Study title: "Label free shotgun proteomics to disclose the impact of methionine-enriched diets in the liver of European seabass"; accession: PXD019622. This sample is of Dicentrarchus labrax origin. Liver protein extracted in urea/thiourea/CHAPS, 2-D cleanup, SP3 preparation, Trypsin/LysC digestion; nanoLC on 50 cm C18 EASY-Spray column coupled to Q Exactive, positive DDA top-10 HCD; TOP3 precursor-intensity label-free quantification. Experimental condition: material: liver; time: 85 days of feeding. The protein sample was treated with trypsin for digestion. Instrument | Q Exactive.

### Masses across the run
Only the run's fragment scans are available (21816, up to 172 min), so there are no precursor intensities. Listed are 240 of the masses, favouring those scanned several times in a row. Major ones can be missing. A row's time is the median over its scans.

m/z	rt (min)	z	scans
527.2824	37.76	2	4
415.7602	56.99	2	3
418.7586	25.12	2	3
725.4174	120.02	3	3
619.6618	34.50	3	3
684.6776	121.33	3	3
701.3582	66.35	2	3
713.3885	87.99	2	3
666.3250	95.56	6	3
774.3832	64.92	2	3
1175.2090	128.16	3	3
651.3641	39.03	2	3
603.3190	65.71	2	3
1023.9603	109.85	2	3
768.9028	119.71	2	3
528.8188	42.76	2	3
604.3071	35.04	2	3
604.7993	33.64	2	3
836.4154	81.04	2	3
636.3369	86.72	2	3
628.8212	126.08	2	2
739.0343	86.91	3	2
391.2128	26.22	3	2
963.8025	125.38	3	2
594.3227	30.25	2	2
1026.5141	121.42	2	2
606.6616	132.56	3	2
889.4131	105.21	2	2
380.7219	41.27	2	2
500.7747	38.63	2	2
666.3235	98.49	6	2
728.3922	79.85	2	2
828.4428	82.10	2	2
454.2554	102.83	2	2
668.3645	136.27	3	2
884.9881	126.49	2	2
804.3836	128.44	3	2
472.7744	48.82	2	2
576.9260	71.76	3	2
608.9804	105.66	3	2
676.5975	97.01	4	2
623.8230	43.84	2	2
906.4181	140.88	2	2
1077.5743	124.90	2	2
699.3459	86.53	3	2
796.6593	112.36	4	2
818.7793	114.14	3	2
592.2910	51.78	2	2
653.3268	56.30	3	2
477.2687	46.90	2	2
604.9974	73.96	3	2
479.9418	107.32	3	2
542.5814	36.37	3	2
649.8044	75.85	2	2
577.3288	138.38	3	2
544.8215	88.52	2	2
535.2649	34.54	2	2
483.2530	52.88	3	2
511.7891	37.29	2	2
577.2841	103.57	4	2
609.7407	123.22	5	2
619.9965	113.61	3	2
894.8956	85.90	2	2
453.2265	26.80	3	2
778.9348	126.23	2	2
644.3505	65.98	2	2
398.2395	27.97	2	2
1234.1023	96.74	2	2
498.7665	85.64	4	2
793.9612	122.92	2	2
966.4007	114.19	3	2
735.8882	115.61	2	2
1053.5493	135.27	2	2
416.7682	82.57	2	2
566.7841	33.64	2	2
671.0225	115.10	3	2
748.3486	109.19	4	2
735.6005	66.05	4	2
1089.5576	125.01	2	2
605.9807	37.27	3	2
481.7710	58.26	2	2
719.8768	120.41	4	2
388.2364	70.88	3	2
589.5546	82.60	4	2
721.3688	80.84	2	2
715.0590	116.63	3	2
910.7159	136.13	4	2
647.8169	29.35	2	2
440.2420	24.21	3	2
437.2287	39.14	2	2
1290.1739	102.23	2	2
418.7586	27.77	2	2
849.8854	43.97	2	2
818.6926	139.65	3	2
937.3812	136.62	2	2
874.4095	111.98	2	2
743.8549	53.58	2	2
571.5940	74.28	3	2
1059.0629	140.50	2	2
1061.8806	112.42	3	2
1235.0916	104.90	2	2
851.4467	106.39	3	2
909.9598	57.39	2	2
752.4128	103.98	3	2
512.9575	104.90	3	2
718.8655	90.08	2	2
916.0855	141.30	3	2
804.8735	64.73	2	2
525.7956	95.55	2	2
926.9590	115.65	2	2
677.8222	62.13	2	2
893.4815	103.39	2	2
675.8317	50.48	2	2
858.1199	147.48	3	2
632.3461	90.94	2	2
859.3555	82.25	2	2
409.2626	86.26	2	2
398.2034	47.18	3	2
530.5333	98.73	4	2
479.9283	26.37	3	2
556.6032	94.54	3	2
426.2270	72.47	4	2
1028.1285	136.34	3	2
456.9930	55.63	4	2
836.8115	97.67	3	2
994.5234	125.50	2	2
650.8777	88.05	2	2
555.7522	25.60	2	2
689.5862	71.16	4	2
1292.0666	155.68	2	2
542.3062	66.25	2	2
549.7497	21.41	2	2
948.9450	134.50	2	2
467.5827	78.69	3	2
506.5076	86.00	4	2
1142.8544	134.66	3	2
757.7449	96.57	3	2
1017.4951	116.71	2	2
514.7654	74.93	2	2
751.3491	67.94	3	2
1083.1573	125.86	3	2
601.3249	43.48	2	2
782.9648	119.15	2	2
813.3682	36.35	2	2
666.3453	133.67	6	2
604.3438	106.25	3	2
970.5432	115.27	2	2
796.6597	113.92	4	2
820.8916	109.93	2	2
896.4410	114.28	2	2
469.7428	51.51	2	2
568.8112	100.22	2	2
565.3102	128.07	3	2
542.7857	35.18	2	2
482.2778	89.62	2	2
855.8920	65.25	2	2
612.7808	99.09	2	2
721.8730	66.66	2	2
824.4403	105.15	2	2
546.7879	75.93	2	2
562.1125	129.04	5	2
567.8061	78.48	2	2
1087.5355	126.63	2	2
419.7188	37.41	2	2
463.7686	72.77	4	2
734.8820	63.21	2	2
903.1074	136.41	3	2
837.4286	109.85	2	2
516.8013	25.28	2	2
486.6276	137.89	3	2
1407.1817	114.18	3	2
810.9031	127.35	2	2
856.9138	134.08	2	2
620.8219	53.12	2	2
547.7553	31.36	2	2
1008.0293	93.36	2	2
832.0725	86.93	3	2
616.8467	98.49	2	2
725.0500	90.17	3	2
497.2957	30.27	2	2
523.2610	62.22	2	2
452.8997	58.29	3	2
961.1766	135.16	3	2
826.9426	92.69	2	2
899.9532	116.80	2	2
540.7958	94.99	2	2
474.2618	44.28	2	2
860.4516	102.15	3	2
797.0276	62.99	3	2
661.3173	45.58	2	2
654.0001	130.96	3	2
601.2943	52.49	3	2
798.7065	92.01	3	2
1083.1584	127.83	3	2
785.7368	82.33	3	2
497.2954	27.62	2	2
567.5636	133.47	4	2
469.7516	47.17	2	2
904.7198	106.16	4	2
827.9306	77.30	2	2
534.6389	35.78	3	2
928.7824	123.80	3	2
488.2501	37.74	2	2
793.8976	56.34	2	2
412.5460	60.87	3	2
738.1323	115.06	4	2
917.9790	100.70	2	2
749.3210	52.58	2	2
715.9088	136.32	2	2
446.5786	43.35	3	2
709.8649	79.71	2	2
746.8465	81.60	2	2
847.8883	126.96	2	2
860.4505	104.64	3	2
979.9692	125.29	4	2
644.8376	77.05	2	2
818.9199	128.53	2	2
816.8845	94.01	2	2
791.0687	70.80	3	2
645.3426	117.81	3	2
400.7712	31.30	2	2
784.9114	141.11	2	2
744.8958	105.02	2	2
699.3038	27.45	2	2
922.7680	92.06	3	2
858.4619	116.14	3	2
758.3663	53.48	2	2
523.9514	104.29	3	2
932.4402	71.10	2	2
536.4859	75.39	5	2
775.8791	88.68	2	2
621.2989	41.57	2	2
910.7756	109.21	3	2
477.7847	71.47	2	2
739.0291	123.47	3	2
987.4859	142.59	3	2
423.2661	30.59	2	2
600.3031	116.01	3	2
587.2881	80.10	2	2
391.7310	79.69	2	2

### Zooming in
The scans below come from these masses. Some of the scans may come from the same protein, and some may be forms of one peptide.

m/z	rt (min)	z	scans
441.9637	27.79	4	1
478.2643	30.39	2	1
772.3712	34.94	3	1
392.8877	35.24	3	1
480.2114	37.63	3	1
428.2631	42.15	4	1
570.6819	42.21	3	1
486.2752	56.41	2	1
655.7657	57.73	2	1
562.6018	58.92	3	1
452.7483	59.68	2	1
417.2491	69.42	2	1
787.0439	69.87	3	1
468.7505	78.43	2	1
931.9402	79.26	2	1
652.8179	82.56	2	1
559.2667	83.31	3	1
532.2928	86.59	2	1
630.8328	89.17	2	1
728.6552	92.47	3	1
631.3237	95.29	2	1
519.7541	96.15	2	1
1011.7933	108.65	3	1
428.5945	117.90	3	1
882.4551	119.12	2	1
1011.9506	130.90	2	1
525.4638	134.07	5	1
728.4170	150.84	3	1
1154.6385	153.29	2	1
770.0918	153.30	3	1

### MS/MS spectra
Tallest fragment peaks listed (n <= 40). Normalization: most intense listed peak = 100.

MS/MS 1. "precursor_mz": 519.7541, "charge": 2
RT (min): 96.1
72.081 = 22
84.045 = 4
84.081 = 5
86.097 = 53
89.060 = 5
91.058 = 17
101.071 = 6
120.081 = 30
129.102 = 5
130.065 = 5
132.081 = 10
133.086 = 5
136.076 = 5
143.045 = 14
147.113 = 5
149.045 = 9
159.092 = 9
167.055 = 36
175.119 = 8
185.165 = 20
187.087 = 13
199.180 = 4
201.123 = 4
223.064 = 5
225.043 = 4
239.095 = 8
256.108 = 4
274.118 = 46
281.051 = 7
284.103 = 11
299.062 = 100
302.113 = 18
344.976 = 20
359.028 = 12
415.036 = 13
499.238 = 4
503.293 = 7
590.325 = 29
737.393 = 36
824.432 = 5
Assignment: DWFSSQLR
Posterior probability: 0.99
Peak assignments: immonium Q-NH3 at 84.045, immonium L/I at 86.097, immonium Q at 101.071, immonium F at 120.081, immonium W at 159.092, y1 at 175.119, a2 at 274.118, b2-H2O at 284.103, b2 at 302.113, y4 at 503.293, y5 at 590.325, y6 at 737.393

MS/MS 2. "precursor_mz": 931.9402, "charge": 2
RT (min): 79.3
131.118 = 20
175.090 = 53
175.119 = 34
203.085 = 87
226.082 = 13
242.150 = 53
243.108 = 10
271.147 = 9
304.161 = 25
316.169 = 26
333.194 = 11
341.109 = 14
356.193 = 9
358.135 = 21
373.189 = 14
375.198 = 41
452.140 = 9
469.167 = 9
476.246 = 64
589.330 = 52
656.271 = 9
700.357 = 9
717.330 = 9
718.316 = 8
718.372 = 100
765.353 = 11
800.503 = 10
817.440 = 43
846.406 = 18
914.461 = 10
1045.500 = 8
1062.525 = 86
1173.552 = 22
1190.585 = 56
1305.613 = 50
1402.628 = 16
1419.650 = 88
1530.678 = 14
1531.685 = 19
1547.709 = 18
Assignment: AMLQNDQMNVELTAER
Posterior probability: 0.99
Peak assignments: a2 at 175.090, y1 at 175.119, b2 at 203.085, internal LQ at 242.150, internal QN at 243.108, y2 at 304.161, b3 at 316.169, internal LQN at 356.193, internal QND at 358.135, internal MLQ at 373.189, y3 at 375.198, y4 at 476.246, y5 at 589.330, b6-NH3 at 656.271, y6-H2O at 700.357, y6 at 718.372, y13-H2O^2 at 765.353, y7 at 817.440, y8-NH3 at 914.461, y9-NH3 at 1045.500, y9 at 1062.525, y10-NH3 at 1173.552, y10 at 1190.585, y11 at 1305.613, y12-NH3 at 1402.628, y12 at 1419.650, y13-NH3 at 1530.678, y13-NH3+i at 1531.685, y13 at 1547.709

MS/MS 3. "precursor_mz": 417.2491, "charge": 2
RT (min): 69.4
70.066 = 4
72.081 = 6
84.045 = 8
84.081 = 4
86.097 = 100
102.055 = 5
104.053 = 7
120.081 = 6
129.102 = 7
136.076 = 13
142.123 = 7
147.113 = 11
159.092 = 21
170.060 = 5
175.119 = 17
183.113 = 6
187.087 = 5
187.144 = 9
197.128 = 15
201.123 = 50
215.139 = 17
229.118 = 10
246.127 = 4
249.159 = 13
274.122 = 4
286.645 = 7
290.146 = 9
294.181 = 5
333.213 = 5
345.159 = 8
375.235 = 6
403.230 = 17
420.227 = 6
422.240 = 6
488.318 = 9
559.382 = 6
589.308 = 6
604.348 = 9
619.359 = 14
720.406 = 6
Assignment: LTMLSIR
Posterior probability: 0.80
Other candidates: LTMTVLR 0.10
Peak assignments, taking the likeliest candidate: immonium L/I at 86.097, immonium M at 104.053, y1 at 175.119, internal LS-H2O at 183.113, a2 at 187.144, b2-H2O at 197.128, internal LS at 201.123, b2 at 215.139, y3 at 375.235, y4 at 488.318, y5 at 619.359, y6 at 720.406

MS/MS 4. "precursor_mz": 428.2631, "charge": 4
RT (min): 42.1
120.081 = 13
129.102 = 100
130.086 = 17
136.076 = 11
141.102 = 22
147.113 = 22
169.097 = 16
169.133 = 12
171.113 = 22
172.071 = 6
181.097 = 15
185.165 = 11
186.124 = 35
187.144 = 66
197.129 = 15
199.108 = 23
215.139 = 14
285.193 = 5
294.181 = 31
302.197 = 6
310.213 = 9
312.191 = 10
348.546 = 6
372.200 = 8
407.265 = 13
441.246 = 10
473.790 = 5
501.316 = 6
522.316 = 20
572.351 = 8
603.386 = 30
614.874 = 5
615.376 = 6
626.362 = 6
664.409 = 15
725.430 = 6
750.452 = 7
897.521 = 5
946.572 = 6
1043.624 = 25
Assignment: APTIVGKPTNKPVLFK
Posterior probability: 0.99
Peak assignments: immonium F at 120.081, y1-H2O at 129.102, y1-NH3 at 130.086, a2 at 141.102, y1 at 147.113, b2 at 169.097, internal VGK at 285.193, y2 at 294.181, y5^2 at 302.197, internal PVL at 310.213, internal PTI at 312.191, y9^3 at 348.546, y3 at 407.265, internal KPTN at 441.246, y8^2 at 473.790, y9^2 at 522.316, y5 at 603.386, y11^2 at 614.874, y11^2+i at 615.376, y12^2 at 664.409, y8 at 946.572, y9 at 1043.624

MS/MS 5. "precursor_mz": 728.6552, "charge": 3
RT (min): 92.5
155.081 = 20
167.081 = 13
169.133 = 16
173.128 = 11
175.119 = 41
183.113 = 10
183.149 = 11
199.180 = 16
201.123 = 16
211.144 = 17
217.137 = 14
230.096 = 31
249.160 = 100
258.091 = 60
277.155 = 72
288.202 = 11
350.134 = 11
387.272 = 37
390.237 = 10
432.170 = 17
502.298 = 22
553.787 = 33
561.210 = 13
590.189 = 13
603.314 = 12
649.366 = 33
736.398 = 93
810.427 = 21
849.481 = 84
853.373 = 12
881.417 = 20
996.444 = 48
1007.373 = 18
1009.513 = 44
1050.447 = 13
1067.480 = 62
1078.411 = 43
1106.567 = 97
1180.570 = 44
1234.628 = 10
Assignment: MYHEC[Carbamidomethyl]QTGAPC[Carbamidomethyl]LSFDVLR
Posterior probability: 0.90
Peak assignments: internal LS-CO at 173.128, y1 at 175.119, internal LS-H2O at 183.113, internal LS at 201.123, internal PC[Carbamidomethyl]-CO at 230.096, internal PC[Carbamidomethyl] at 258.091, y2 at 288.202, internal SFD at 350.134, y3 at 387.272, b3 at 432.170, y4 at 502.298, y9^2 at 553.787, b4 at 561.210, y5 at 649.366, y6 at 736.398, y7 at 849.481, b8 at 1007.373, y8 at 1009.513, b9 at 1078.411, y9 at 1106.567, y11 at 1234.628

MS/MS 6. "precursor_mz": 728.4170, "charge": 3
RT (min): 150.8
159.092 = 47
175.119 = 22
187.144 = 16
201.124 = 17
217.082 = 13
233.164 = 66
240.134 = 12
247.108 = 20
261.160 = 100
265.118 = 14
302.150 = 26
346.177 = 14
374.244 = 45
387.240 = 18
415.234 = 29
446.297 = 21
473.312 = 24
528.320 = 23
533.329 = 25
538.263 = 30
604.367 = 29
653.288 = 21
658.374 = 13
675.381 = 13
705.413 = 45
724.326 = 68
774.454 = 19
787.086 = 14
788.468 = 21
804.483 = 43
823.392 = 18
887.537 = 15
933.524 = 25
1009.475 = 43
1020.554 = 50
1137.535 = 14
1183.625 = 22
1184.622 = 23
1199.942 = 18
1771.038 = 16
Assignment: FLIVPFGLLYSEVTASSLVK
Posterior probability: 0.99
Peak assignments: internal VT at 201.124, internal SE at 217.082, a2 at 233.164, b2 at 261.160, internal PFG at 302.150, b3 at 374.244, internal PFGL at 415.234, y4 at 446.297, b4 at 473.312, internal PFGLL at 528.320, y5 at 533.329, y6 at 604.367, y7 at 705.413, b7 at 774.454, y8 at 804.483, b8 at 887.537, y9 at 933.524, y10 at 1020.554, y11 at 1183.625, y11+i at 1184.622

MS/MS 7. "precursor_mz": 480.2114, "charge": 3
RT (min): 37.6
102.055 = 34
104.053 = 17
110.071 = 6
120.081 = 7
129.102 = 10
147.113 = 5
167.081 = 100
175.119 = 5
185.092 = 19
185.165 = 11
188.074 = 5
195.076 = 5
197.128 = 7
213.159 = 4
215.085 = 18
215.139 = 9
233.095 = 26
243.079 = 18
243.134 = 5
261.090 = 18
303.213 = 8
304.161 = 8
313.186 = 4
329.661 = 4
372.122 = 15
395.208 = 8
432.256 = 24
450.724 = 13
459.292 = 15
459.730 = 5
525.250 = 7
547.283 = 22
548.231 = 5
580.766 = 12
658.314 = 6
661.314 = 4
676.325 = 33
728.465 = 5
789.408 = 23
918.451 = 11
Assignment: EMEMELEDERK
Posterior probability: 0.99
Peak assignments: a1 at 102.055, immonium M at 104.053, y1-H2O at 129.102, y1 at 147.113, internal EL-CO at 215.139, a2 at 233.095, b2-H2O at 243.079, internal EL at 243.134, b2 at 261.090, y2 at 303.213, y5-H2O^2 at 329.661, b3-H2O at 372.122, y6^2 at 395.208, y3 at 432.256, y7-H2O^2 at 450.724, y7^2 at 459.730, y8^2 at 525.250, y4 at 547.283, y9-H2O^2 at 580.766, y5-H2O at 658.314, y5 at 676.325, y6 at 789.408, y7 at 918.451

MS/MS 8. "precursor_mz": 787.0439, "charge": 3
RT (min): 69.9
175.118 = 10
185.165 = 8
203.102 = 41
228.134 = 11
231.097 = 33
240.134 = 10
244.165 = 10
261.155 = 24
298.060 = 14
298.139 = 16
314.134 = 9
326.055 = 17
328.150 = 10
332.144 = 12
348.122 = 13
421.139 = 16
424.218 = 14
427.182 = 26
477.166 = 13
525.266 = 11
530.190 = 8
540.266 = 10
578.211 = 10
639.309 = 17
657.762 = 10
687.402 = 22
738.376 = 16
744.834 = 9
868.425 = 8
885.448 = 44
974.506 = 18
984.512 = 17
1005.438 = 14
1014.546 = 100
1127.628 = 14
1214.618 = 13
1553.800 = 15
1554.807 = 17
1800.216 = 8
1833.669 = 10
Assignment: TETMDVEPAEEIPETPVSEKK
Posterior probability: 0.90
Peak assignments: a2 at 203.102, b2 at 231.097, internal EPA at 298.139, b3-H2O at 314.134, internal PET at 328.150, b3 at 332.144, internal TMD at 348.122, internal EPAE at 427.182, internal ETMD at 477.166, internal PAEEI at 540.266, b5 at 578.211, y6 at 687.402, y9 at 1014.546, y10 at 1127.628, y14 at 1553.800, y14+i at 1554.807

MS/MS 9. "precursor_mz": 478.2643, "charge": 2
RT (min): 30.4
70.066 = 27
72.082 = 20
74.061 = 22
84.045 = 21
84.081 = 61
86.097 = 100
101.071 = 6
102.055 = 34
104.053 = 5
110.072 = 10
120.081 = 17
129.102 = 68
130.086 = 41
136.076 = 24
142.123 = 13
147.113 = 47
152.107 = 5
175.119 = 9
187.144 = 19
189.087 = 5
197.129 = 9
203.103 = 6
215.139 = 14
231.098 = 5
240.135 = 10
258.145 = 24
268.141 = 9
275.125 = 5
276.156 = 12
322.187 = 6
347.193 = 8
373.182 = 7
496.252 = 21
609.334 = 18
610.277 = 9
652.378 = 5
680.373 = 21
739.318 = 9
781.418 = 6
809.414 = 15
Assignment: [Gln->pyro-Glu]-QRVELAEK
Posterior probability: 0.99
Peak assignments: immonium V at 72.082, a1 at 84.045, immonium K-NH3 at 84.081, immonium L/I at 86.097, immonium Q at 101.071, immonium E at 102.055, y1-H2O at 129.102, y1-NH3 at 130.086, y1 at 147.113, y2-H2O at 258.145, b2 at 268.141, y2 at 276.156, y3 at 347.193, b4 at 496.252, b5 at 609.334, a6 at 652.378, b6 at 680.373, a7 at 781.418, b7 at 809.414

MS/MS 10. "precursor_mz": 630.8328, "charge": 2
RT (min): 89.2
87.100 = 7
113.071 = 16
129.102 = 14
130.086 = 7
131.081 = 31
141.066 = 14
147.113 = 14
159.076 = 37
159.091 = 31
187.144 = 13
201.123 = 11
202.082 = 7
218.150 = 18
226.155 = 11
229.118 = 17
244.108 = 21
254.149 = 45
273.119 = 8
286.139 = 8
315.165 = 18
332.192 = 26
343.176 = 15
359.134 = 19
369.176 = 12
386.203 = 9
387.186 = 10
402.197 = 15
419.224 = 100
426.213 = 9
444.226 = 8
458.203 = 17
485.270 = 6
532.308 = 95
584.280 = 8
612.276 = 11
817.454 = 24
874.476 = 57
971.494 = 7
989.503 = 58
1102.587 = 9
Assignment: GTLDGWVISNAK
Posterior probability: 0.99
Peak assignments: y1-H2O at 129.102, y1-NH3 at 130.086, a2 at 131.081, b2-H2O at 141.066, y1 at 147.113, b2 at 159.076, immonium W at 159.091, y2-NH3 at 201.123, internal SN at 202.082, y2 at 218.150, internal LD at 229.118, internal GW at 244.108, b3-H2O at 254.149, internal SNA at 273.119, internal LDG at 286.139, y3-NH3 at 315.165, y3 at 332.192, internal GWV at 343.176, internal DGW at 359.134, b4-H2O at 369.176, internal ISNA at 386.203, b4 at 387.186, y4-NH3 at 402.197, y4 at 419.224, internal DGWV at 458.203, y5 at 532.308, b6-H2O at 612.276, y7 at 817.454, y8 at 874.476, y9-H2O at 971.494, y9 at 989.503, y10 at 1102.587

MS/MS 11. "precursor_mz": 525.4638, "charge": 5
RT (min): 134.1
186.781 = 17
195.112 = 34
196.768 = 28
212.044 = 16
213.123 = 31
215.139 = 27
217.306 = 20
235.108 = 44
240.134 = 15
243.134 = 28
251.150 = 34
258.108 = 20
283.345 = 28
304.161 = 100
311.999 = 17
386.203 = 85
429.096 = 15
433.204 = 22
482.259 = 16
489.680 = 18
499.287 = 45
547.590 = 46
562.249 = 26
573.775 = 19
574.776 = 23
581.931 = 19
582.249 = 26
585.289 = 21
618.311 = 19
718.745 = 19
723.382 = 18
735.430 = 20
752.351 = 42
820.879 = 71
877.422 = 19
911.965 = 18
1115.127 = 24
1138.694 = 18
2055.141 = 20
Assignment: KQELEEILHDLEARVEEEEER
Posterior probability: 0.99
Peak assignments: internal EL-CO at 215.139, b2-NH3 at 240.134, internal EL at 243.134, internal LH at 251.150, internal QE at 258.108, y2 at 304.161, b3 at 386.203, y3 at 433.204, b4-NH3 at 482.259, b4 at 499.287, y13^3 at 547.590, y4 at 562.249, y9^2 at 573.775, y14^3 at 585.289, b10^2 at 618.311, y12^2 at 752.351, y13^2 at 820.879, y14^2 at 877.422

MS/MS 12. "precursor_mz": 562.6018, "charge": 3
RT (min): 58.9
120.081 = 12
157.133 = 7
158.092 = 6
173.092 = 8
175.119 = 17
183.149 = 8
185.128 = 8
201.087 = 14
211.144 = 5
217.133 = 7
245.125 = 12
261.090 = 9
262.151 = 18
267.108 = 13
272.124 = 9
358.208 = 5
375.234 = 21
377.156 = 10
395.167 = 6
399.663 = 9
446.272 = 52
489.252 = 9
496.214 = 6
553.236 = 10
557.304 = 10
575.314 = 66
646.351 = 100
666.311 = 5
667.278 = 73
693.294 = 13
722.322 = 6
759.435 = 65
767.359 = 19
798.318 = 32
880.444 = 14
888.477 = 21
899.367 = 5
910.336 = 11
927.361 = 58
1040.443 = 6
Assignment: HEQTGNMELAEALSR
Posterior probability: 0.99
Peak assignments: internal LA-CO at 157.133, y1-NH3 at 158.092, internal AE-CO at 173.092, y1 at 175.119, internal LA at 185.128, internal AE at 201.087, y2-NH3 at 245.125, internal ME at 261.090, y2 at 262.151, b2 at 267.108, internal AEA at 272.124, y3-NH3 at 358.208, y3 at 375.234, b3-H2O at 377.156, b3 at 395.167, b7^2 at 399.663, y4 at 446.272, b4 at 496.214, b5 at 553.236, y5-H2O at 557.304, y5 at 575.314, y6 at 646.351, b6 at 667.278, y7 at 759.435, b7 at 798.318, y8 at 888.477, a8 at 899.367, b8-NH3 at 910.336, b8 at 927.361, b9 at 1040.443

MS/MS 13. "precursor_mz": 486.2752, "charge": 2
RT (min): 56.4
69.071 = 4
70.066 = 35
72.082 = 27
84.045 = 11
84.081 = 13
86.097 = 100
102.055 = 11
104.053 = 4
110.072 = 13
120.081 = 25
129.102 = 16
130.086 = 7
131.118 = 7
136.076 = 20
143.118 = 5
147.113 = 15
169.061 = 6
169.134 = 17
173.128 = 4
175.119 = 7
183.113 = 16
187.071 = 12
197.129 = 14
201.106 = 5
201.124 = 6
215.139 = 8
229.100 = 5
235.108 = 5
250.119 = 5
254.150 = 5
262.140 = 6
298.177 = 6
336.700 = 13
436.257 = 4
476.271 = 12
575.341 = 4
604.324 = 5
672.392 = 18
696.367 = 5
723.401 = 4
Assignment: EGIPVTLDK
Posterior probability: 0.99
Peak assignments: immonium P at 70.066, immonium V at 72.082, immonium E-H2O at 84.045, immonium K-NH3 at 84.081, immonium L/I at 86.097, a1 at 102.055, y1-H2O at 129.102, y1-NH3 at 130.086, y1 at 147.113, b2-H2O at 169.061, internal PV-CO at 169.134, internal VT-CO at 173.128, internal VT-H2O at 183.113, b2 at 187.071, internal PV at 197.129, internal VT at 201.124, internal TL at 215.139, y2 at 262.140, internal PVT at 298.177, y6^2 at 336.700, y4 at 476.271, y5 at 575.341, y6 at 672.392

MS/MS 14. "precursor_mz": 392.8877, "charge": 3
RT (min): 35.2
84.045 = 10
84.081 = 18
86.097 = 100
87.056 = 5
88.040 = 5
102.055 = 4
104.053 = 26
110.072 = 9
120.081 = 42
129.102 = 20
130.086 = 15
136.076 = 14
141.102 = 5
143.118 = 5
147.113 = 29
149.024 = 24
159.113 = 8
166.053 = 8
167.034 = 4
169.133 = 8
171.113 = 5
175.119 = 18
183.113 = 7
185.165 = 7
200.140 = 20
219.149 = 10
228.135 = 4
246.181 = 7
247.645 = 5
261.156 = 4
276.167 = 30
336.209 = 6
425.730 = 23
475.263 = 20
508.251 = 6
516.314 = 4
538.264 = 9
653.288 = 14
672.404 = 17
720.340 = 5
Assignment: NLVLNEYRR
Posterior probability: 0.99
Peak assignments: immonium E-H2O at 84.045, immonium L/I at 86.097, a1 at 87.056, immonium E at 102.055, immonium Y at 136.076, y1 at 175.119, a2 at 200.140, b2 at 228.135, y3^2 at 247.645, y6^2 at 425.730, y7^2 at 475.263, y5-NH3 at 720.340

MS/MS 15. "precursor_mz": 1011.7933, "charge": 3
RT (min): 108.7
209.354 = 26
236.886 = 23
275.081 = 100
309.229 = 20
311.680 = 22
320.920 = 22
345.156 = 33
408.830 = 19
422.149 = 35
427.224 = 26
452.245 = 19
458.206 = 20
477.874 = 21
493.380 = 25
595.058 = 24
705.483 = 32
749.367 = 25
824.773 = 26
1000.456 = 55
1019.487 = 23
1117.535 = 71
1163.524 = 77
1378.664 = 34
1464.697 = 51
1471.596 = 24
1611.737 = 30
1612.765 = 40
Assignment: NC[Carbamidomethyl]FQSYPVGGPSQFSTIYSLNMEHNR
Posterior probability: 0.90
Peak assignments: b2 at 275.081, b3 at 422.149, y8 at 1000.456, y18^2 at 1019.487, y20^2 at 1117.535, y9 at 1163.524, y12 at 1464.697, y13 at 1611.737

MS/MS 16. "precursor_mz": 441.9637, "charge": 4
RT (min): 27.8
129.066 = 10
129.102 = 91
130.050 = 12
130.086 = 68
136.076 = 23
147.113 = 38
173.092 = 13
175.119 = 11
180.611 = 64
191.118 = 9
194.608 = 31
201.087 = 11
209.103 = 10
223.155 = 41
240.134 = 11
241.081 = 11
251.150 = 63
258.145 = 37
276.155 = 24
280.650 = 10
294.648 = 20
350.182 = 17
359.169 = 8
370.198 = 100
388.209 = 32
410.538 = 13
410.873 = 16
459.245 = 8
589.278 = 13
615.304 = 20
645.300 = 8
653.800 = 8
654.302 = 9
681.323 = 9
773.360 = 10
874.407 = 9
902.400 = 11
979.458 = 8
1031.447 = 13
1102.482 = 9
Assignment: HLHAEEQLRDMEEK
Posterior probability: 0.99
Peak assignments: y1-H2O at 129.102, y1-NH3 at 130.086, y1 at 147.113, internal AE-CO at 173.092, b3^2 at 194.608, internal AE at 201.087, internal HA at 209.103, a2 at 223.155, b2 at 251.150, y2-H2O at 258.145, y2 at 276.155, b5^2 at 294.648, b6^2 at 359.169, b3-H2O at 370.198, b3 at 388.209, b10^3 at 410.538, b10^3+i at 410.873, b4 at 459.245, y9^2 at 589.278, b10^2 at 615.304, y10^2 at 653.800, y10^2+i at 654.302

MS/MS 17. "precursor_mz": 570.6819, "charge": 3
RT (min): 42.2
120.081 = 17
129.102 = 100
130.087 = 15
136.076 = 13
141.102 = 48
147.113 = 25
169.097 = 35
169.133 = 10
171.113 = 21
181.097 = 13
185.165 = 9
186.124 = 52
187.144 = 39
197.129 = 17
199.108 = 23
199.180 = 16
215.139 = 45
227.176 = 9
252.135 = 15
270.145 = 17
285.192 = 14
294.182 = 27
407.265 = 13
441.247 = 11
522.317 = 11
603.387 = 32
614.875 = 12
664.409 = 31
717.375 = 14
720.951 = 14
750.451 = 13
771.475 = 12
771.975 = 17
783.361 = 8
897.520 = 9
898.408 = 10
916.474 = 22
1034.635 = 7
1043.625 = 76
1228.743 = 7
The same neutral mass as scan 4, in a different charge state and at about the same time. The peaks in common include scan 4's y1, y2, y3, y5, y9, y9^2, y11^2 and y12^2.
Assignment: APTIVGKPTNKPVLFK
Posterior probability: 0.99
Peak assignments: immonium F at 120.081, y1-H2O at 129.102, y1-NH3 at 130.087, a2 at 141.102, y1 at 147.113, b2 at 169.097, internal PV-CO at 169.133, internal PT-CO at 171.113, internal PT-H2O at 181.097, internal GK at 186.124, internal TI-CO at 187.144, internal PV at 197.129, internal PT at 199.108, internal TI at 215.139, b3-H2O at 252.135, b3 at 270.145, internal VGK at 285.192, y2 at 294.182, y3 at 407.265, internal KPTN at 441.247, y9^2 at 522.317, y5 at 603.387, y11^2 at 614.875, y12^2 at 664.409, y13^2 at 720.951, y14^2 at 771.475, y14^2+i at 771.975, y9 at 1043.625, y11 at 1228.743

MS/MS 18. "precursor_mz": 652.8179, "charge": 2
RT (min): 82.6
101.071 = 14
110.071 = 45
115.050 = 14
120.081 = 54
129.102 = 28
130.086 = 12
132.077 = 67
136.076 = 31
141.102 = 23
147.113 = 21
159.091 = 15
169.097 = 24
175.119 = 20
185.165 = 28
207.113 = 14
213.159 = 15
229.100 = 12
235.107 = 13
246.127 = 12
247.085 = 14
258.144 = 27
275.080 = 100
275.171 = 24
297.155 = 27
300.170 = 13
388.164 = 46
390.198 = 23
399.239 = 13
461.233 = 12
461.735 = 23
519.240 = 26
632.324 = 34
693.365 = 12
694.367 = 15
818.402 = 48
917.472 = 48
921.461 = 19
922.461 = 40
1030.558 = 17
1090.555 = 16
Assignment: NC[Carbamidomethyl]IVWLEDQK
Posterior probability: 0.99
Peak assignments: immonium Q at 101.071, y1-H2O at 129.102, y1-NH3 at 130.086, y1 at 147.113, immonium W at 159.091, internal IV-CO at 185.165, internal IV at 213.159, a2 at 247.085, y2-NH3 at 258.144, b2 at 275.080, y2 at 275.171, internal WL at 300.170, b3 at 388.164, y3 at 390.198, internal IVW at 399.239, y4 at 519.240, y5 at 632.324, y6 at 818.402, y7 at 917.472, y8 at 1030.558

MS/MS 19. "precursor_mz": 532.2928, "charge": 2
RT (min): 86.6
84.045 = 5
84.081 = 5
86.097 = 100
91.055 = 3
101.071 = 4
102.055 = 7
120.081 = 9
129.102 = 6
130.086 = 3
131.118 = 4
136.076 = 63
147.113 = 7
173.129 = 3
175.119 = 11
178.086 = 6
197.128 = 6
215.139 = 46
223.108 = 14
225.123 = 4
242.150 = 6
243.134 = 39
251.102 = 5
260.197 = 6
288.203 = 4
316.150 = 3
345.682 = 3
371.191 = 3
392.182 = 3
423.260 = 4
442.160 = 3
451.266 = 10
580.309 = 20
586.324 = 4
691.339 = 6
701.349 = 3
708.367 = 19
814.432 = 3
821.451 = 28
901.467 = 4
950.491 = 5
Assignment: LELQEYLR
Posterior probability: 0.99
Peak assignments: immonium E-H2O at 84.045, immonium L/I at 86.097, immonium Q at 101.071, immonium E at 102.055, immonium Y at 136.076, y1 at 175.119, a2 at 215.139, b2-H2O at 225.123, internal LQ at 242.150, b2 at 243.134, y2 at 288.203, y5-H2O^2 at 345.682, internal ELQ at 371.191, y3 at 451.266, y4 at 580.309, y5-NH3 at 691.339, y5 at 708.367, y6 at 821.451, y7 at 950.491
Looks chimeric with: YSLDYYLK/2 at m/z 532.77, with y1 at 147.113, b2 at 251.102, y2 at 260.197, y3 at 423.260, y4 at 586.324, y5 at 701.349, y6 at 814.432, y7 at 901.467

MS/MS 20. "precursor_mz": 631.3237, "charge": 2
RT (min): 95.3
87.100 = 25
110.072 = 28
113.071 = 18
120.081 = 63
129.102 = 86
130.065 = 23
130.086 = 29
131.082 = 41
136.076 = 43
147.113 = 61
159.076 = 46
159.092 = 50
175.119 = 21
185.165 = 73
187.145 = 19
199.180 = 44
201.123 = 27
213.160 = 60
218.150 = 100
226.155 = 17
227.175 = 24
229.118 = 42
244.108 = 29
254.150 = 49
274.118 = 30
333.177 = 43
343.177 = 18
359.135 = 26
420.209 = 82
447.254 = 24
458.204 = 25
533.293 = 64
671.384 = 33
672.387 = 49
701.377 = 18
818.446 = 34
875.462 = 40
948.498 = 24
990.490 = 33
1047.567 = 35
Relative to scan 10, this peptide measures about 0.98 Da heavier. Recurring here: that scan's b2, y1 and y2. Moved by the same mass: that scan's y3 to 333.177, y4 to 420.209, y5 to 533.293, y7 to 818.446, y8 to 875.462.
Assignment: GTLDGWVISN[Deamidated]AK
Posterior probability: 0.99
Peak assignments: y1-H2O at 129.102, y1-NH3 at 130.086, a2 at 131.082, y1 at 147.113, b2 at 159.076, immonium W at 159.092, internal VI-CO at 185.165, y2-NH3 at 201.123, internal VI at 213.160, y2 at 218.150, internal LD at 229.118, internal GW at 244.108, b3-H2O at 254.150, y3 at 333.177, internal GWV at 343.177, internal DGW at 359.135, y4 at 420.209, internal DGWV at 458.204, y5 at 533.293, y7 at 818.446, y8 at 875.462, y9 at 990.490

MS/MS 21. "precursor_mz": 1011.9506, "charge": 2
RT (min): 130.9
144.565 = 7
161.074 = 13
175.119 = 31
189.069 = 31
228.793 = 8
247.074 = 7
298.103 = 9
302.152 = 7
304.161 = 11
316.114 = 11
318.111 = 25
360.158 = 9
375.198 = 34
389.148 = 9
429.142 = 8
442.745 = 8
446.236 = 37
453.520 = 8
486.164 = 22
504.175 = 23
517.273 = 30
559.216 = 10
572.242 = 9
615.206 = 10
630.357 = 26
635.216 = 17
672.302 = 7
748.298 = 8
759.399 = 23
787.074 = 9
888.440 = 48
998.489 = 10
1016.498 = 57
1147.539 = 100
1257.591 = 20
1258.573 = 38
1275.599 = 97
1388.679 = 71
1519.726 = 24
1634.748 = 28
Assignment: GMEADMLQMQEELAAAER
Posterior probability: 0.99
Peak assignments: a2 at 161.074, y1 at 175.119, b2 at 189.069, internal DM at 247.074, internal EAD-H2O at 298.103, y2 at 304.161, internal EAD at 316.114, b3 at 318.111, internal DML at 360.158, y3 at 375.198, b4 at 389.148, y4 at 446.236, b5-H2O at 486.164, b5 at 504.175, y5 at 517.273, y6 at 630.357, b6 at 635.216, b7 at 748.298, y7 at 759.399, y8 at 888.440, y9-H2O at 998.489, y9 at 1016.498, y10 at 1147.539, y11-H2O at 1257.591, y11-NH3 at 1258.573, y11 at 1275.599, y12 at 1388.679, y13 at 1519.726, y14 at 1634.748

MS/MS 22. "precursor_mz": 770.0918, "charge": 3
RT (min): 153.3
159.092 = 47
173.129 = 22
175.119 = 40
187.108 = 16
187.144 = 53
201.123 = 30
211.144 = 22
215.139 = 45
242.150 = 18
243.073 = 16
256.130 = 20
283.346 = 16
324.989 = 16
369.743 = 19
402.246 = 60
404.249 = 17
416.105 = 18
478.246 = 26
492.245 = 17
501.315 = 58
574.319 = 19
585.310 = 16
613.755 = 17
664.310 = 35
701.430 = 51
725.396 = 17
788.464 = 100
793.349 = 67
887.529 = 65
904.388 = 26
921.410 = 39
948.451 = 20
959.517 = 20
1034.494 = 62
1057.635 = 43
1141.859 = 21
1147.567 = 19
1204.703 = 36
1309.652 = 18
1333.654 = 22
Assignment: VSSFASSIDPIFGIVSSLVGVAR
Posterior probability: 0.90
Peak assignments: y1 at 175.119, b2 at 187.108, b3-H2O at 256.130, y4 at 402.246, b5 at 492.245, y5 at 501.315, y7 at 701.430, y8 at 788.464, y9 at 887.529, y11 at 1057.635, y12 at 1204.703

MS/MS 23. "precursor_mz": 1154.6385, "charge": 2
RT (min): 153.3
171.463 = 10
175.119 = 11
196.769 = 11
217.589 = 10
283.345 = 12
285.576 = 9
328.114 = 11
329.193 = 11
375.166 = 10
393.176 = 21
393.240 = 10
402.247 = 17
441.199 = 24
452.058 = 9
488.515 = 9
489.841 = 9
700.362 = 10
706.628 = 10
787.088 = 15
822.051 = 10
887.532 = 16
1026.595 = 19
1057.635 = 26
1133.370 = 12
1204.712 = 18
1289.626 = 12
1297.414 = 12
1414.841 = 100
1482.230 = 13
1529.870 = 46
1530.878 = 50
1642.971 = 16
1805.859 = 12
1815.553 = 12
The same neutral mass as scan 22, at another charge and at about the same time. Shared peaks include scan 22's y1, y4, y9, y11 and y12.
Assignment: VSSFASSIDPIFGIVSSLVGVAR
Posterior probability: 0.90
Peak assignments: y1 at 175.119, internal SSFA at 393.176, y4 at 402.247, y9 at 887.532, y11 at 1057.635, y12 at 1204.712, y14 at 1414.841, y15 at 1529.870, y15+i at 1530.878, y16 at 1642.971

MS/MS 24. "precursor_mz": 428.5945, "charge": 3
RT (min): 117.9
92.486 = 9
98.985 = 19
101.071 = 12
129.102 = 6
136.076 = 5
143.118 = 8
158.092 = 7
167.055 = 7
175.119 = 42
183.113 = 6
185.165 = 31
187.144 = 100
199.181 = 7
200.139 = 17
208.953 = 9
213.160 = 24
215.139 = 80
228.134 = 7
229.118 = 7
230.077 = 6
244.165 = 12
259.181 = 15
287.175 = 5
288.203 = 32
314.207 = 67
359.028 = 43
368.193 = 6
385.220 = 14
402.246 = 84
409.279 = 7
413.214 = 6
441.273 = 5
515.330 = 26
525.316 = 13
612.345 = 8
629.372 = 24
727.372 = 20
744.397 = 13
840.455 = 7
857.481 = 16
Assignment: TLVLLDNLNIR
Posterior probability: 0.99
Peak assignments: y1-NH3 at 158.092, y1 at 175.119, internal LV-CO at 185.165, a2 at 187.144, internal NL-CO at 200.139, internal LV at 213.160, b2 at 215.139, internal NL at 228.134, internal LD at 229.118, internal DN at 230.077, y2 at 288.203, b3 at 314.207, y3-NH3 at 385.220, y3 at 402.246, b4-H2O at 409.279, internal VLLD at 441.273, y4 at 515.330, y5-NH3 at 612.345, y5 at 629.372, y6-NH3 at 727.372, y6 at 744.397, y7-NH3 at 840.455, y7 at 857.481

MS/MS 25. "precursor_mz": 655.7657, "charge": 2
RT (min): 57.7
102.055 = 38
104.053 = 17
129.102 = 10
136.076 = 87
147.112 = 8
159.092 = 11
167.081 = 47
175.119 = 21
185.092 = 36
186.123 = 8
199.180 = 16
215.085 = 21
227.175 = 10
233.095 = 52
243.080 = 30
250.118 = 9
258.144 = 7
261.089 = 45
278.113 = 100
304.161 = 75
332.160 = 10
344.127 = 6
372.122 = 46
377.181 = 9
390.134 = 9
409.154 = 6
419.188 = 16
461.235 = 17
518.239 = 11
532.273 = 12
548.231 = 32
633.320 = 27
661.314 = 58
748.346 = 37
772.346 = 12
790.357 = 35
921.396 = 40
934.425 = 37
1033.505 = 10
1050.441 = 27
Compared with scan 7, the neutral mass is about 128.10 Da lighter. Recurring here: that scan's b2. Moved by the same mass: scan 7's y2 to 175.119 (y1 here), y3 to 304.161 (y2 here), y4 to 419.188 (y3 here), y5 to 548.231 (y4 here), y6 to 661.314 (y5 here).
Assignment: EMEMELEDER
Posterior probability: 0.99
Peak assignments: a1 at 102.055, immonium M at 104.053, y1 at 175.119, a2 at 233.095, b2-H2O at 243.080, b2 at 261.089, y2 at 304.161, b3-H2O at 372.122, b3 at 390.134, y3 at 419.188, y4 at 548.231, y5 at 661.314, y6-H2O at 772.346, y6 at 790.357, y7 at 921.396, y8 at 1050.441
Looks chimeric with: YNVWDTAGQEK/2 at m/z 655.80, with y1 at 147.112, b2 at 278.113, b3 at 377.181, y4 at 461.235, y5 at 532.273, y6 at 633.320, y7 at 748.346, y8 at 934.425

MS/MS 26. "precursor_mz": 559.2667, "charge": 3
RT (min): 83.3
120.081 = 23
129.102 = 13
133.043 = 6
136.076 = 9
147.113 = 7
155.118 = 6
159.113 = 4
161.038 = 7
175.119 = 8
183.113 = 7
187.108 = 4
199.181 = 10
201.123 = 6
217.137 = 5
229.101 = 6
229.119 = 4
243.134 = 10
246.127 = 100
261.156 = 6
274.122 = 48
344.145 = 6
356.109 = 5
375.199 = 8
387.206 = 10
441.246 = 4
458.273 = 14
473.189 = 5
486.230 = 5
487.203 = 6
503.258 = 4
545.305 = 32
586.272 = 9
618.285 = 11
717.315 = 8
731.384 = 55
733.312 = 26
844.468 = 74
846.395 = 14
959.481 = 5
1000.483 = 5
Assignment: IEEDVMLLDDQNNK
Posterior probability: 0.99
Peak assignments: y1-H2O at 129.102, y1 at 147.113, b2 at 243.134, y2 at 261.156, y3 at 375.199, y4-NH3 at 486.230, b4 at 487.203, y4 at 503.258, b5 at 586.272, y5 at 618.285, b6 at 717.315, y6 at 733.312, y7 at 846.395, y8 at 959.481

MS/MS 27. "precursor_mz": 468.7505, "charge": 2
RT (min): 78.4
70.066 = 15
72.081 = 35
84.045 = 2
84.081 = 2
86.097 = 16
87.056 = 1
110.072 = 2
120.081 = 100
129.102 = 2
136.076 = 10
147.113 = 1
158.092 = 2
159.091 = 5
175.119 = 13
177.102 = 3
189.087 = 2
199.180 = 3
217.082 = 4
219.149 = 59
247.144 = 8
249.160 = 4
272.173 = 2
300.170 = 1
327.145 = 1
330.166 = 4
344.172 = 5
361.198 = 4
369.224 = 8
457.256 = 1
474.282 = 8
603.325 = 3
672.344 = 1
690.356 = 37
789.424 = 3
Assignment: FVSELWR
Posterior probability: 0.99
Peak assignments: immonium V at 72.081, immonium E-H2O at 84.045, immonium L/I at 86.097, immonium F at 120.081, y1-NH3 at 158.092, immonium W at 159.091, y1 at 175.119, internal SE-CO at 189.087, internal SE at 217.082, a2 at 219.149, b2 at 247.144, internal LW-CO at 272.173, internal LW at 300.170, internal SEL at 330.166, y2-NH3 at 344.172, y2 at 361.198, y3-NH3 at 457.256, y3 at 474.282, y4 at 603.325, y5-H2O at 672.344, y5 at 690.356, y6 at 789.424

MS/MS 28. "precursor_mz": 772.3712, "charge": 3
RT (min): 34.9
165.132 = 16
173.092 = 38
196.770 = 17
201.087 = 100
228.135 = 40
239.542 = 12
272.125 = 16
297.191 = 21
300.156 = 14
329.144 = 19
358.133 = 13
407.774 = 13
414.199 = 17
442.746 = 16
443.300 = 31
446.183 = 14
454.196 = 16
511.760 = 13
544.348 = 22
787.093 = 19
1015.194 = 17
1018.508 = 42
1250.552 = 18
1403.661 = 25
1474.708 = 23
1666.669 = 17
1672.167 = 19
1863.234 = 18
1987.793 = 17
Assignment: AEVQAEAAAADNGVEETDTPAKK
Posterior probability: 0.90
Peak assignments: a2 at 173.092, b2 at 201.087, internal VQ at 228.135, internal AEA at 272.125, internal PAK at 297.191, b3 at 300.156, internal QAE at 329.144, y4 at 443.300, y5 at 544.348, y9 at 1018.508, y13 at 1403.661, y14 at 1474.708

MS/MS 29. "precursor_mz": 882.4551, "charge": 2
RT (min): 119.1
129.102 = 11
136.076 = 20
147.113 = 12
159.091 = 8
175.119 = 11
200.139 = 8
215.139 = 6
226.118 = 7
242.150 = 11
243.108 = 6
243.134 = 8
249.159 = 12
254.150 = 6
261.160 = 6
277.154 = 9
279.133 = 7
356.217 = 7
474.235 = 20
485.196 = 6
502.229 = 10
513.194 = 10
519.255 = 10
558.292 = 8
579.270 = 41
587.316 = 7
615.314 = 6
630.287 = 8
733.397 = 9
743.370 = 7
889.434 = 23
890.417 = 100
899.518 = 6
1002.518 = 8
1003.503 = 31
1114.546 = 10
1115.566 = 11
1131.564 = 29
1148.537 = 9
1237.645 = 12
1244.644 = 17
Assignment: no reliable match

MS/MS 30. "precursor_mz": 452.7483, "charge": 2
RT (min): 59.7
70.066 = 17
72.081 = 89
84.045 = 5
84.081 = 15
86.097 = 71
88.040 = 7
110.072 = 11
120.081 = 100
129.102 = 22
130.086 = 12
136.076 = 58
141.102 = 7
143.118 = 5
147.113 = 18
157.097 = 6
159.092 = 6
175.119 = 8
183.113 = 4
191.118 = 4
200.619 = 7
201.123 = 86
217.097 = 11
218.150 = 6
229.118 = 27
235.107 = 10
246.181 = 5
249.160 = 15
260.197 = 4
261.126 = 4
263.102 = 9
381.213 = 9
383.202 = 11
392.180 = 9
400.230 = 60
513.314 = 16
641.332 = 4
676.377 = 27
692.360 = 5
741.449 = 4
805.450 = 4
Assignment: DIYLPAGR
Posterior probability: 0.99
Peak assignments: immonium P at 70.066, immonium L/I at 86.097, a1 at 88.040, immonium Y at 136.076, y1 at 175.119, y4^2 at 200.619, a2 at 201.123, b2 at 229.118, y4-NH3 at 383.202, b3 at 392.180, y4 at 400.230, y5 at 513.314, y6 at 676.377

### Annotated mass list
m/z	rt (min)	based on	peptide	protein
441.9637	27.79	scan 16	HLHAEEQLRDMEEK	Myosin-9 (A0A8C4IEF8)
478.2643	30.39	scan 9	[Gln->pyro-Glu]-QRVELAEK	Myosin-9 (A0A8C4IEF8)
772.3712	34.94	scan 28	AEVQAEAAAADNGVEETDTPAKK	nop56
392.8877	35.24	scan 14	NLVLNEYRR	Polyribonucleotide nucleotidyltransferase 1, mitochondrial (A0A8P4GA33)
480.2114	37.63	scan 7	EMEMELEDERK	Myosin-9 (A0A8C4IEF8)
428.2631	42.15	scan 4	APTIVGKPTNKPVLFK	Dolichyl-diphosphooligosaccharide--protein glycosyltransferase 48 kDa subunit (A0A8C4GMC9)
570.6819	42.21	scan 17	APTIVGKPTNKPVLFK	Dolichyl-diphosphooligosaccharide--protein glycosyltransferase 48 kDa subunit (A0A8C4GMC9)
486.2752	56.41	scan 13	EGIPVTLDK	rtraf
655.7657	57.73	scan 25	EMEMELEDER	Myosin-9 (A0A8C4IEF8)
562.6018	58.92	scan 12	HEQTGNMELAEALSR	Dolichyl-diphosphooligosaccharide--protein glycosyltransferase 48 kDa subunit (A0A8C4GMC9)
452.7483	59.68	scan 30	DIYLPAGR	myorg
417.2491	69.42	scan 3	LTMLSIR (uncertain)	shoc2, if the peptide is right
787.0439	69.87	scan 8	TETMDVEPAEEIPETPVSEKK	nop56
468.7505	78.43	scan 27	FVSELWR	Myosin-9 (A0A8C4IEF8)
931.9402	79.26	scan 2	AMLQNDQMNVELTAER	Myosin-9 (A0A8C4IEF8)
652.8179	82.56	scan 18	NC[Carbamidomethyl]IVWLEDQK	rtraf
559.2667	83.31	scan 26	IEEDVMLLDDQNNK	Myosin-9 (A0A8C4IEF8)
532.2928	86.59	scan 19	LELQEYLR	nop56
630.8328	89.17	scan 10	GTLDGWVISNAK	canx
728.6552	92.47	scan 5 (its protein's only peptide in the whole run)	MYHEC[Carbamidomethyl]QTGAPC[Carbamidomethyl]LSFDVLR	grwd1 (rests on one peptide)
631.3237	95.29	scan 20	GTLDGWVISN[Deamidated]AK	canx
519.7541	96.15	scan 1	DWFSSQLR	myorg
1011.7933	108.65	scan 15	NC[Carbamidomethyl]FQSYPVGGPSQFSTIYSLNMEHNR	shoc2
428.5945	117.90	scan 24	TLVLLDNLNIR	Dolichyl-diphosphooligosaccharide--protein glycosyltransferase 48 kDa subunit (A0A8C4GMC9)
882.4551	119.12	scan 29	unknown	-
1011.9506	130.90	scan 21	GMEADMLQMQEELAAAER	Myosin-9 (A0A8C4IEF8)
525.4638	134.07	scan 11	KQELEEILHDLEARVEEEEER	Myosin-9 (A0A8C4IEF8)
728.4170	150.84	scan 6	FLIVPFGLLYSEVTASSLVK	add1
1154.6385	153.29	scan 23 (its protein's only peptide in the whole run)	VSSFASSIDPIFGIVSSLVGVAR	rpz2 (rests on one peptide)
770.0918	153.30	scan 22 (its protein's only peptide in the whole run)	VSSFASSIDPIFGIVSSLVGVAR	rpz2 (rests on one peptide)

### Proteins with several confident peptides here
- Scans 1 and 30: 2 peptides of Myogenesis-regulating glycosidase (myorg, E6ZG31). These scans cover residues 411-418 and 644-651 of its 684 residues.
- Scans 2, 7, 9, 11, 16, 21, 25, 26 and 27: 9 peptides of Myosin-9 (LOC127357124, A0A8C4IEF8). These scans cover residues 612-618, 864-877, 913-933, 979-992, 1270-1277, 1596-1606, 1680-1697 and 1758-1773 of its 1960 residues.
- Scans 4, 12, 17 and 24: 3 peptides of Dolichyl-diphosphooligosaccharide--protein glycosyltransferase 48 kDa subunit (A0A8C4GMC9). These scans cover residues 54-64, 190-205 and 290-304 of its 463 residues.
- Scans 8, 19 and 28: 3 peptides of Nucleolar protein 56 (nop56, A0A8C4IQB0). These scans cover residues 280-287, 518-540 and 546-566 of its 576 residues.
- Scans 13 and 18: 2 peptides of RNA transcription, translation and transport factor protein (rtraf, A0A8P4KFZ1). These scans cover residues 27-36 and 175-183 of its 242 residues.